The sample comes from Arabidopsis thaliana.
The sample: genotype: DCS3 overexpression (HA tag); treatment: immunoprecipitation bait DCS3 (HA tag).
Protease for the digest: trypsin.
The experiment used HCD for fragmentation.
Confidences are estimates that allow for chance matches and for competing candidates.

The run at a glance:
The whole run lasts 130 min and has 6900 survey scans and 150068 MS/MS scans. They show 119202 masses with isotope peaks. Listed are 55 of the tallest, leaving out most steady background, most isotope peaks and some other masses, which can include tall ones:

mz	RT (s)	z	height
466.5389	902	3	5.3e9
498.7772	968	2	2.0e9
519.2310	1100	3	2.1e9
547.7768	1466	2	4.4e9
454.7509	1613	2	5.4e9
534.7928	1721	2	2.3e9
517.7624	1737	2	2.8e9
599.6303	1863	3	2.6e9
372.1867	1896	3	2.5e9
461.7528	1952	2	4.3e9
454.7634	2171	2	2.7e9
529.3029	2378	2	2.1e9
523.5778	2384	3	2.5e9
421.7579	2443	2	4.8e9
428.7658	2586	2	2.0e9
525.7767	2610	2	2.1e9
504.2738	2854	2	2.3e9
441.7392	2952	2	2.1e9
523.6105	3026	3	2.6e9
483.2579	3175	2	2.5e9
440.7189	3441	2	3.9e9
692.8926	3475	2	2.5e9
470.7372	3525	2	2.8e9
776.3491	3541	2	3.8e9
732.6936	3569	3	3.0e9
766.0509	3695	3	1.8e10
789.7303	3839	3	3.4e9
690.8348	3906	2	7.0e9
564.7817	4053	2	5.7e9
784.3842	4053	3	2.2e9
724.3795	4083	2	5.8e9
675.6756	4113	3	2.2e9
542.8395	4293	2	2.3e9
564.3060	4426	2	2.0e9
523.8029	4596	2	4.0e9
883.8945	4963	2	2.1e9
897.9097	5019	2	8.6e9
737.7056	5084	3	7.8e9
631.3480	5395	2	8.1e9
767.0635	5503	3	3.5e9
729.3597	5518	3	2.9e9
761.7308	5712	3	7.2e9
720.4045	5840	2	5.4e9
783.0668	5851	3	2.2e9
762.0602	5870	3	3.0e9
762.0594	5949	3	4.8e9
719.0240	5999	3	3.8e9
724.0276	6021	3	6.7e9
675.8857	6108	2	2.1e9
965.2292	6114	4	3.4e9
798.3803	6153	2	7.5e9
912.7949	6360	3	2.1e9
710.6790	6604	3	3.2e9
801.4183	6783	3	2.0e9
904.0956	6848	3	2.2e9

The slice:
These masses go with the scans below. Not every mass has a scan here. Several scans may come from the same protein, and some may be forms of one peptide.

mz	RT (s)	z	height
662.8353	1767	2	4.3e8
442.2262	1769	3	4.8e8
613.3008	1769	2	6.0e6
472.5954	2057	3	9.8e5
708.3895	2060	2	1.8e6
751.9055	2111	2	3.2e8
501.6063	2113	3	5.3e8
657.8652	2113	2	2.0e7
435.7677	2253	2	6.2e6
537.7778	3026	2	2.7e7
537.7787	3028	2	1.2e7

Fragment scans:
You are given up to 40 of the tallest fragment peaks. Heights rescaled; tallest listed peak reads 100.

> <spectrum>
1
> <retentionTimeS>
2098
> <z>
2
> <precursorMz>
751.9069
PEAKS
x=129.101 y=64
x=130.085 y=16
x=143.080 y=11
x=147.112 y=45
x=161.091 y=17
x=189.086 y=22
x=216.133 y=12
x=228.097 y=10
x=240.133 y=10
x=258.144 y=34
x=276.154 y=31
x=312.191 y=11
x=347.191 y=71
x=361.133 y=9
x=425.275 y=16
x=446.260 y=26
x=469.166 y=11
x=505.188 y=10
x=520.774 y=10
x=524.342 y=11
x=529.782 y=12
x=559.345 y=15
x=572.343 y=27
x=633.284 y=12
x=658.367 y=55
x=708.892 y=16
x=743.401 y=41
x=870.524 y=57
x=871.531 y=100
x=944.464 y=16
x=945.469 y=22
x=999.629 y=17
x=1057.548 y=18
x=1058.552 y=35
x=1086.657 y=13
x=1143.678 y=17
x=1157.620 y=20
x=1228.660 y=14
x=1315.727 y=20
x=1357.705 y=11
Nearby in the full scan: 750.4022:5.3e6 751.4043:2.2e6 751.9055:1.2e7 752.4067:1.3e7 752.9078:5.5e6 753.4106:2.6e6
Ranking:
1. STGDGSKPTILVAEK [0.99]
From: D-3-phosphoglycerate dehydrogenase 1, chloroplastic (PGDH1, O49485)
What each peak is: y1-H2O = 129.101 | y1-NH3 = 130.085 | y1 = 147.112 | a2 = 161.091 | b2 = 189.086 | internal SK = 216.133 | b3-H2O = 228.097 | y2-H2O = 258.144 | y2 = 276.154 | internal PTI = 312.191 | y3 = 347.191 | b4 = 361.133 | internal PTIL = 425.275 | y4 = 446.260 | b6 = 505.188 | internal PTILV = 524.342 | y5 = 559.345 | b7 = 633.284 | y8 = 870.524 | b10 = 944.464 | b11 = 1057.548

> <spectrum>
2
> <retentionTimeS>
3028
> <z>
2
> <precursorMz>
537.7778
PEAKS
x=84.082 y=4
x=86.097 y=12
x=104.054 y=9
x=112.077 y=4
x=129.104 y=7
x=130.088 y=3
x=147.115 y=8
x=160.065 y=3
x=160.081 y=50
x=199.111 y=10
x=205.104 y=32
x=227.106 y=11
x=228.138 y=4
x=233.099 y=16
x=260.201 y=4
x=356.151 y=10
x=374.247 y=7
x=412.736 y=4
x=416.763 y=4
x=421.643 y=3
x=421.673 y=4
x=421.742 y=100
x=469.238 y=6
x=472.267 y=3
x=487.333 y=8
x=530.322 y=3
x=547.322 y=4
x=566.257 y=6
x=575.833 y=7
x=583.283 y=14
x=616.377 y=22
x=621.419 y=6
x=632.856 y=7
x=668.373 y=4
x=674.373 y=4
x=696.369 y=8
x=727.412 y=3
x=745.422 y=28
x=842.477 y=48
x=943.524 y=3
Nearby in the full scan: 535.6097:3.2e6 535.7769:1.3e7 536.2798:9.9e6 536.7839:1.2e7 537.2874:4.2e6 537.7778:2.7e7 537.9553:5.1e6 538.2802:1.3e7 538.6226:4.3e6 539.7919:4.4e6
Ranking:
1. MTPEELNIK [0.99]
From: D-3-phosphoglycerate dehydrogenase 1, chloroplastic (PGDH1, O49485)
What each peak is: K-NH3 immonium = 84.082 | L/I immonium = 86.097 | M immonium = 104.054 | y1-H2O = 129.104 | y1-NH3 = 130.088 | y1 = 147.115 | internal TP = 199.111 | a2 = 205.104 | internal PE = 227.106 | internal LN = 228.138 | b2 = 233.099 | y2 = 260.201 | internal PEE = 356.151 | y3 = 374.247 | y7-H2O++ = 412.736 | y7++ = 421.742 | internal PEEL = 469.238 | y8++ = 472.267 | y4 = 487.333 | internal PEELN = 583.283 | y5 = 616.377 | internal PEELNI = 696.369 | y6-H2O = 727.412 | y6 = 745.422 | y7 = 842.477 | y8 = 943.524

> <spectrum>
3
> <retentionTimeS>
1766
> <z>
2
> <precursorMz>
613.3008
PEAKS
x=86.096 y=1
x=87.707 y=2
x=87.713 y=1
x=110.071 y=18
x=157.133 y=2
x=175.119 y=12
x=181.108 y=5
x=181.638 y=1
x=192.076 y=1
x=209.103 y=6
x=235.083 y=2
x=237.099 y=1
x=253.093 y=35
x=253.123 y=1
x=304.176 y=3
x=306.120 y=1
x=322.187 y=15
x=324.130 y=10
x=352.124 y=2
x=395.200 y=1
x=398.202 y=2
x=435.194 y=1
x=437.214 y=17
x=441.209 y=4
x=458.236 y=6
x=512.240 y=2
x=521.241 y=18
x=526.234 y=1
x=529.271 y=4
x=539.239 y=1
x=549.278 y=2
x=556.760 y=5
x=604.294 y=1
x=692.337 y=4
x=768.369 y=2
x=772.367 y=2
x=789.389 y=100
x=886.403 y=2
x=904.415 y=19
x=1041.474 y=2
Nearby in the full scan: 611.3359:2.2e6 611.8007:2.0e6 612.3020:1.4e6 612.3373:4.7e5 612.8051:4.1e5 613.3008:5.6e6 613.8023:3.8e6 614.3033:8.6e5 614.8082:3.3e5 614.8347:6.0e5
Ranking:
1. IAHDPYAPADR [0.99]
From: D-3-phosphoglycerate dehydrogenase 1, chloroplastic (PGDH1, O49485)
What each peak is: L/I immonium = 86.096 | H immonium = 110.071 | a2 = 157.133 | y1 = 175.119 | internal AH-CO = 181.108 | internal AH = 209.103 | internal HD = 253.093 | b3-H2O = 304.176 | b3 = 322.187 | internal AHD = 324.130 | y7++ = 395.200 | b4 = 437.214 | y4-NH3 = 441.209 | y4 = 458.236 | y9++ = 521.241 | y5 = 529.271 | y10++ = 556.760 | precursor-H2O++ = 604.294 | y6 = 692.337 | b7 = 768.369 | y7-NH3 = 772.367 | y7 = 789.389 | y8-H2O = 886.403 | y8 = 904.415 | y9 = 1041.474

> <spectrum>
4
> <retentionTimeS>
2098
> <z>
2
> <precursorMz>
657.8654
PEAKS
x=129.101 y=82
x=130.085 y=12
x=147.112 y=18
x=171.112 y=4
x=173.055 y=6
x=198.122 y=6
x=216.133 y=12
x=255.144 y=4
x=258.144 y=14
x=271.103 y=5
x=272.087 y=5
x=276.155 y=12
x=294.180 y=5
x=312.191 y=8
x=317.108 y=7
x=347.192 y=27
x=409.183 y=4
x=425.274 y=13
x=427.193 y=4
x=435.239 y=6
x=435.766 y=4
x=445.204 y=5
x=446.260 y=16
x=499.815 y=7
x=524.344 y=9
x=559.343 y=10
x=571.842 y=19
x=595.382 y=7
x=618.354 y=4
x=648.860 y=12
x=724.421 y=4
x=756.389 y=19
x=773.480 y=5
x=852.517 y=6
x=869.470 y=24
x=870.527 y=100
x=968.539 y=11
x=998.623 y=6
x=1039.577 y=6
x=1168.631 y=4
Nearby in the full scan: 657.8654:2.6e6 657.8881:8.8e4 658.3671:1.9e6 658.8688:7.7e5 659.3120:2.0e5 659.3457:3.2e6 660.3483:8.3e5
Against scan 1, this peptide measures about 188.08 Da lighter. The two peak together, so the shorter may have broken off the longer in the ion source. Shared peaks include scan 1's y1, y2, y3, y4, y5 and y8. Shifted by that mass: that scan's b4 to 173.055 (b2 here), b6 to 317.108 (b4 here), b7 to 445.204 (b5 here), b10 to 756.389 (b8 here), b11 to 869.470 (b9 here).
Ranking:
1. GDGSKPTILVAEK [0.99]
From: D-3-phosphoglycerate dehydrogenase 1, chloroplastic (PGDH1, O49485)
What each peak is: y1-H2O = 129.101 | y1-NH3 = 130.085 | y1 = 147.112 | internal VA = 171.112 | b2 = 173.055 | internal SK-H2O = 198.122 | internal SK = 216.133 | y2-H2O = 258.144 | y2 = 276.155 | internal PTI-H2O = 294.180 | internal PTI = 312.191 | b4 = 317.108 | y3 = 347.192 | internal PTIL = 425.274 | b5-H2O = 427.193 | b9++ = 435.239 | y8++ = 435.766 | b5 = 445.204 | y4 = 446.260 | y9++ = 499.815 | internal PTILV = 524.344 | y5 = 559.343 | y11++ = 571.842 | internal PTILVA = 595.382 | precursor-H2O++ = 648.860 | b8 = 756.389 | y7 = 773.480 | y8-H2O = 852.517 | b9 = 869.470 | y8 = 870.527 | b10 = 968.539 | y9 = 998.623 | b11 = 1039.577

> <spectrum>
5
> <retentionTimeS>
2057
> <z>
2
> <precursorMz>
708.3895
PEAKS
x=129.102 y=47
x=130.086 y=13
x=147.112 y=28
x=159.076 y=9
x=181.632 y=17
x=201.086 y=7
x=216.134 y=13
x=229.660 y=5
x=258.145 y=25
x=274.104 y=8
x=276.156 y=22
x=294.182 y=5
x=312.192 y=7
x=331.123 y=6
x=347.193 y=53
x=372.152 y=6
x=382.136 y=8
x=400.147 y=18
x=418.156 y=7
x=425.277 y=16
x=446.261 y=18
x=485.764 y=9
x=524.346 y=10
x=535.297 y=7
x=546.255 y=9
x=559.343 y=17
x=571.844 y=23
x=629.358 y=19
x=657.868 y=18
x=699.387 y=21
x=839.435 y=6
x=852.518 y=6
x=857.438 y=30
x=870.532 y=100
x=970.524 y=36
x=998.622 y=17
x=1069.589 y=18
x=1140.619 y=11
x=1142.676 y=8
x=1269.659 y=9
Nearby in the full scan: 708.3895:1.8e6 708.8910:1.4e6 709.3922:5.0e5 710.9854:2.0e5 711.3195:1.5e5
Compared with scan 1, this peptide measures about 87.03 Da lighter. The peaks in common include that scan's y1, y2, y3, y4, y5 and y8. Moved by the same mass: scan 1's b4 to 274.104 (b3 here), b6 to 418.156 (b5 here), b7 to 546.255 (b6 here), b10 to 857.438 (b9 here), b11 to 970.524 (b10 here).
Ranking:
1. TGDGSKPTILVAEK [0.99]
From: D-3-phosphoglycerate dehydrogenase 1, chloroplastic (PGDH1, O49485)
What each peak is: y1-H2O = 129.102 | y1-NH3 = 130.086 | y1 = 147.112 | b2 = 159.076 | internal AE = 201.086 | internal SK = 216.134 | y2-H2O = 258.145 | b3 = 274.104 | y2 = 276.156 | internal PTI-H2O = 294.182 | internal PTI = 312.192 | b4 = 331.123 | y3 = 347.193 | b5-H2O = 400.147 | b5 = 418.156 | internal PTIL = 425.277 | y4 = 446.261 | b10++ = 485.764 | internal PTILV = 524.346 | b11++ = 535.297 | b6 = 546.255 | y5 = 559.343 | y11++ = 571.844 | y12++ = 629.358 | y13++ = 657.868 | precursor-H2O++ = 699.387 | b9-H2O = 839.435 | y8-H2O = 852.518 | b9 = 857.438 | y8 = 870.532 | b10 = 970.524 | y9 = 998.622 | b11 = 1069.589 | b12 = 1140.619 | y11 = 1142.676 | b13 = 1269.659

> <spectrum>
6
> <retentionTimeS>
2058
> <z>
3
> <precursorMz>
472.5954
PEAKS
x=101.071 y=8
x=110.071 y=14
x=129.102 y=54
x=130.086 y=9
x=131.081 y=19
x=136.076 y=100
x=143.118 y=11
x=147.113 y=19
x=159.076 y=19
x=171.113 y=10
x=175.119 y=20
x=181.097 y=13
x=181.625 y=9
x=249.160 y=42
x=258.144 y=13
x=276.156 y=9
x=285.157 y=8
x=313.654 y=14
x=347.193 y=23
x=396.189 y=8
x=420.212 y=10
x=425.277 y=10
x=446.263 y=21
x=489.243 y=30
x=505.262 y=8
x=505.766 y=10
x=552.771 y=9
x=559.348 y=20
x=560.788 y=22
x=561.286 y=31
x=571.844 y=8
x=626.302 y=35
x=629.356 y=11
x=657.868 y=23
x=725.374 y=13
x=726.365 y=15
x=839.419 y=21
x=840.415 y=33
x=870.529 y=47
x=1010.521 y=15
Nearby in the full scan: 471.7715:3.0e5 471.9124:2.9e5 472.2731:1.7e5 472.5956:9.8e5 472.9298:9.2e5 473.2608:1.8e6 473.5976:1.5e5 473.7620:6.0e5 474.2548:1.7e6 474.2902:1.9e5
Same neutral mass as scan 5, at another charge and at about the same time. The peaks in common include that scan's y2, y3, y4, y5, y8, y11++, y12++ and y13++.
Ranking:
1. TGDGSKPTILVAEK [0.99]
From: D-3-phosphoglycerate dehydrogenase 1, chloroplastic (PGDH1, O49485)
What each peak is: y1-H2O = 129.102 | y1-NH3 = 130.086 | a2 = 131.081 | y1 = 147.113 | b2 = 159.076 | y2-H2O = 258.144 | y2 = 276.156 | y3 = 347.193 | b9-H2O++ = 420.212 | internal PTIL = 425.277 | y4 = 446.263 | y5 = 559.348 | y11++ = 571.844 | y12++ = 629.356 | y13++ = 657.868 | b9-H2O = 839.419 | b9-NH3 = 840.415 | y8 = 870.529

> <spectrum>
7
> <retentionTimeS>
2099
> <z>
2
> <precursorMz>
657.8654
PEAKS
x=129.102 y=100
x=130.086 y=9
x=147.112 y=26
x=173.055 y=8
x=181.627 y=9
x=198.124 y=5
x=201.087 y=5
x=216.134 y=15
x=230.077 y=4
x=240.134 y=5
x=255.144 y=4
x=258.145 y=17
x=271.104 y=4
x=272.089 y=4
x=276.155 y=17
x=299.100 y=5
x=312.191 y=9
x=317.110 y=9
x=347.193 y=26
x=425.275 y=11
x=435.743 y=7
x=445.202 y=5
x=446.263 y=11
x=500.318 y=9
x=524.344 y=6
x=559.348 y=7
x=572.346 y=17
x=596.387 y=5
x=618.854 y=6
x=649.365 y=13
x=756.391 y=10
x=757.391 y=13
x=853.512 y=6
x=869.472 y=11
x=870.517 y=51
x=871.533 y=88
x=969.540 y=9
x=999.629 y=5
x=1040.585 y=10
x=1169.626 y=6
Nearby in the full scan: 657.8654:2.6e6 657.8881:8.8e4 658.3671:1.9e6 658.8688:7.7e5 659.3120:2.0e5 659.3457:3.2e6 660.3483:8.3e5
Same precursor as scan 4 and at about the same time. The peaks in common include scan 4's b8, b9, y1, y2, y3, y4, y5 and y8.
Ranking:
1. GDGSKPTILVAEK [0.99]
From: D-3-phosphoglycerate dehydrogenase 1, chloroplastic (PGDH1, O49485)
What each peak is: y1-H2O = 129.102 | y1-NH3 = 130.086 | y1 = 147.112 | b2 = 173.055 | b3 = 230.077 | y2-H2O = 258.145 | y2 = 276.155 | b4-H2O = 299.100 | internal PTI = 312.191 | b4 = 317.110 | y3 = 347.193 | internal PTIL = 425.275 | b5 = 445.202 | y4 = 446.263 | internal PTILV = 524.344 | y5 = 559.348 | precursor-NH3++ = 649.365 | b8 = 756.391 | y8-NH3 = 853.512 | b9 = 869.472 | y8 = 870.517

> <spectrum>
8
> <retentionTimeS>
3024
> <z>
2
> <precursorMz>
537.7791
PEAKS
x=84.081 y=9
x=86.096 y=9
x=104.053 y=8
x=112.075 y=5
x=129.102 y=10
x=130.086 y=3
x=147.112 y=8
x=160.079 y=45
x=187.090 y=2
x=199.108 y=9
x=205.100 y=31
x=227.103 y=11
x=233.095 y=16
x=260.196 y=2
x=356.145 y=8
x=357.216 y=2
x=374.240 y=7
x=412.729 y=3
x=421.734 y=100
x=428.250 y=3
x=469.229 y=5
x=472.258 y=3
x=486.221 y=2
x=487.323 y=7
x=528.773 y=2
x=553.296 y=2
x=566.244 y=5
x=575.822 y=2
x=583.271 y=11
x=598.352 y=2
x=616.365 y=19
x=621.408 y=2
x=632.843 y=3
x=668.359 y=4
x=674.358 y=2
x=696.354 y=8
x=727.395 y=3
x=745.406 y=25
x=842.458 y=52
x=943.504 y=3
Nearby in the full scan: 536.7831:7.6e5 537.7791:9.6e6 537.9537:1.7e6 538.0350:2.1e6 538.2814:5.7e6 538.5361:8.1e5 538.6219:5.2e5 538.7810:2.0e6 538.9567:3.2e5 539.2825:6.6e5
Same precursor as scan 2 and at about the same time. Recurring here: scan 2's y3, y4, y5, y6, y7, y7++, y8 and y8++.
Ranking:
1. MTPEELNIK [0.99]
From: D-3-phosphoglycerate dehydrogenase 1, chloroplastic (PGDH1, O49485)
What each peak is: K-NH3 immonium = 84.081 | L/I immonium = 86.096 | M immonium = 104.053 | y1-H2O = 129.102 | y1-NH3 = 130.086 | y1 = 147.112 | internal TP = 199.108 | a2 = 205.100 | internal PE = 227.103 | b2 = 233.095 | y2 = 260.196 | internal PEE = 356.145 | y3-NH3 = 357.216 | y3 = 374.240 | y7-H2O++ = 412.729 | y7++ = 421.734 | internal PEEL = 469.229 | y8++ = 472.258 | internal EELN = 486.221 | y4 = 487.323 | precursor-H2O++ = 528.773 | internal PEELN = 583.271 | y5-H2O = 598.352 | y5 = 616.365 | internal PEELNI = 696.354 | y6-H2O = 727.395 | y6 = 745.406 | y7 = 842.458 | y8 = 943.504

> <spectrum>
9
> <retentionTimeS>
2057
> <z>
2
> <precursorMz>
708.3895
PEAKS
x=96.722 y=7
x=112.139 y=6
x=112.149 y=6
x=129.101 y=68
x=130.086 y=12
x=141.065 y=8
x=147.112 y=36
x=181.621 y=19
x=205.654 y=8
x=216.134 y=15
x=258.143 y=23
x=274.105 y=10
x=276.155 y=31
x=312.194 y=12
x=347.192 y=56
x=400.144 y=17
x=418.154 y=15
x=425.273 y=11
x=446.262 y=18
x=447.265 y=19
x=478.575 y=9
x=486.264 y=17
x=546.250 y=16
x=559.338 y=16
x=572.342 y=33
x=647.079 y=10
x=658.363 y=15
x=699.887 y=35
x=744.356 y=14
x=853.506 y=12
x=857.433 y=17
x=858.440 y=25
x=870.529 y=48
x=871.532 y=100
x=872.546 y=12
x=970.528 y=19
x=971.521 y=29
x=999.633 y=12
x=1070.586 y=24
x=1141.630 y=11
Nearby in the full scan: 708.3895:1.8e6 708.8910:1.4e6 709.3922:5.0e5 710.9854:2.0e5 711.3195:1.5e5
The same precursor as scan 5 and at about the same time. Shared peaks include that scan's b9, b10, y1, y2, y3, y4, y5 and y8.
Ranking:
1. TGDGSKPTILVAEK [0.99]
From: D-3-phosphoglycerate dehydrogenase 1, chloroplastic (PGDH1, O49485)
What each peak is: y1-H2O = 129.101 | y1-NH3 = 130.086 | b2-H2O = 141.065 | y1 = 147.112 | internal SK = 216.134 | y2-H2O = 258.143 | b3 = 274.105 | y2 = 276.155 | internal PTI = 312.194 | y3 = 347.192 | b5-H2O = 400.144 | b5 = 418.154 | internal PTIL = 425.273 | y4 = 446.262 | b6 = 546.250 | y5 = 559.338 | precursor-NH3++ = 699.887 | b8 = 744.356 | y8-NH3 = 853.506 | b9 = 857.433 | y8 = 870.529 | b10 = 970.528

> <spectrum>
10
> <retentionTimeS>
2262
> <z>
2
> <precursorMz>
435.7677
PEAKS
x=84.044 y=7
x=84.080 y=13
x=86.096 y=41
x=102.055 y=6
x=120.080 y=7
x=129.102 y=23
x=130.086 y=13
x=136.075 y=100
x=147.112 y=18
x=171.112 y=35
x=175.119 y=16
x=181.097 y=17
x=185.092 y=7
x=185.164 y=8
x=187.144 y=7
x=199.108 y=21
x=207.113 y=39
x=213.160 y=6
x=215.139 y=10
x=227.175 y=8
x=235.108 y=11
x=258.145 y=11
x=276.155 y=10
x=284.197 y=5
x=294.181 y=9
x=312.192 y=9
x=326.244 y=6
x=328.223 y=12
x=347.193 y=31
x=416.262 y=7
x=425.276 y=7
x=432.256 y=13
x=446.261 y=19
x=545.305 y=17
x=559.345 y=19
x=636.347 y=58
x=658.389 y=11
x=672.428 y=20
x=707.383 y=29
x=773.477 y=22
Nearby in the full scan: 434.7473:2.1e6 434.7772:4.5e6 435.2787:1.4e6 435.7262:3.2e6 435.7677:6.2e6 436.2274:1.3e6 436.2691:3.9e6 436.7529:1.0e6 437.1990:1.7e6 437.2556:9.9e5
Compared with scan 4, this peptide measures about 444.20 Da lighter. Recurring here: scan 4's y1, y2, y3, y4, y5 and y7. Shifted by that mass: that scan's b8 to 312.192 (b3 here), b9 to 425.276 (b4 here).
Ranking:
1. PTILVAEK [0.99]
From: D-3-phosphoglycerate dehydrogenase 1, chloroplastic (PGDH1, O49485)
What each peak is: E-H2O immonium = 84.044 | K-NH3 immonium = 84.080 | L/I immonium = 86.096 | E immonium = 102.055 | y1-H2O = 129.102 | y1-NH3 = 130.086 | y1 = 147.112 | a2 = 171.112 | b2-H2O = 181.097 | internal LV-CO = 185.164 | internal TI-CO = 187.144 | b2 = 199.108 | internal LV = 213.160 | internal TI = 215.139 | internal IL = 227.175 | y2-H2O = 258.145 | y2 = 276.155 | a3 = 284.197 | b3-H2O = 294.181 | b3 = 312.192 | internal ILV = 326.244 | internal TIL = 328.223 | y3 = 347.193 | b4 = 425.276 | y4 = 446.261 | y5 = 559.345 | y6 = 672.428 | y7 = 773.477

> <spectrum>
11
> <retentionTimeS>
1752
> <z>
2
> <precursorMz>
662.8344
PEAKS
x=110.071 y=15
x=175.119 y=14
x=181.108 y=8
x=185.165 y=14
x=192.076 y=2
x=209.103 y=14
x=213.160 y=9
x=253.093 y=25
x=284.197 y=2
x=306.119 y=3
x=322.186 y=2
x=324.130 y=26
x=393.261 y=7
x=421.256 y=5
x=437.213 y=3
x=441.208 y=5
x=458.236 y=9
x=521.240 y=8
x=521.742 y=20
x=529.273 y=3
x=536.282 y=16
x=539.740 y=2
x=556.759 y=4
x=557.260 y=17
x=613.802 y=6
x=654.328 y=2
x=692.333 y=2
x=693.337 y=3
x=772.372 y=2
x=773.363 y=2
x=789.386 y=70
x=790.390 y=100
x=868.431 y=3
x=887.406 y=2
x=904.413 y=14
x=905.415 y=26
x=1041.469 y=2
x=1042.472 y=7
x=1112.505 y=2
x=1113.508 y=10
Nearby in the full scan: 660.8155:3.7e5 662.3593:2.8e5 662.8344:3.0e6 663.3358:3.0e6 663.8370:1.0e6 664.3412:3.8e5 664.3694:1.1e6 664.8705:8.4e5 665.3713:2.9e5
Relative to scan 3, the neutral mass is about 99.07 Da heavier. Shared peaks include scan 3's y4, y5, y6, y7, y8, y9, y9++ and y10++. Shifted by that mass: scan 3's b3 to 421.256 (b4 here), b4 to 536.282 (b5 here).
Ranking:
1. VIAHDPYAPADR [0.99]
From: D-3-phosphoglycerate dehydrogenase 1, chloroplastic (PGDH1, O49485)
What each peak is: H immonium = 110.071 | y1 = 175.119 | internal AH-CO = 181.108 | a2 = 185.165 | internal AH = 209.103 | b2 = 213.160 | internal HD = 253.093 | b3 = 284.197 | internal IAH = 322.186 | internal AHD = 324.130 | a4 = 393.261 | b4 = 421.256 | internal IAHD = 437.213 | y4-NH3 = 441.208 | y4 = 458.236 | y9++ = 521.240 | y5 = 529.273 | b5 = 536.282 | y10++ = 556.759 | precursor-NH3++ = 654.328 | y6 = 692.333 | y7 = 789.386 | y8 = 904.413 | y9 = 1041.469 | y10 = 1112.505

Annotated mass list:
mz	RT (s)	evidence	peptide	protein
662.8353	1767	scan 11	VIAHDPYAPADR	PGDH1
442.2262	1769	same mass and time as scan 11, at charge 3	VIAHDPYAPADR	PGDH1
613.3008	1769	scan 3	IAHDPYAPADR	PGDH1
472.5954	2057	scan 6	TGDGSKPTILVAEK	PGDH1
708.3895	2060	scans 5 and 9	TGDGSKPTILVAEK	PGDH1
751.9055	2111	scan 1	STGDGSKPTILVAEK	PGDH1
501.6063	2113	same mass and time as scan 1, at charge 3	STGDGSKPTILVAEK	PGDH1
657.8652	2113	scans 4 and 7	GDGSKPTILVAEK	PGDH1
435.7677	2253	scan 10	PTILVAEK	PGDH1
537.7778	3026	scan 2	MTPEELNIK	PGDH1
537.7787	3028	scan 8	MTPEELNIK	PGDH1

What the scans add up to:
- Scans 1, 2, 3, 4, 5, 6, 7, 8, 9, 10 and 11: 7 peptides of D-3-phosphoglycerate dehydrogenase 1, chloroplastic (PGDH1, O49485). These scans cover residues 55-69, 90-98 and 226-237 of its 603 residues.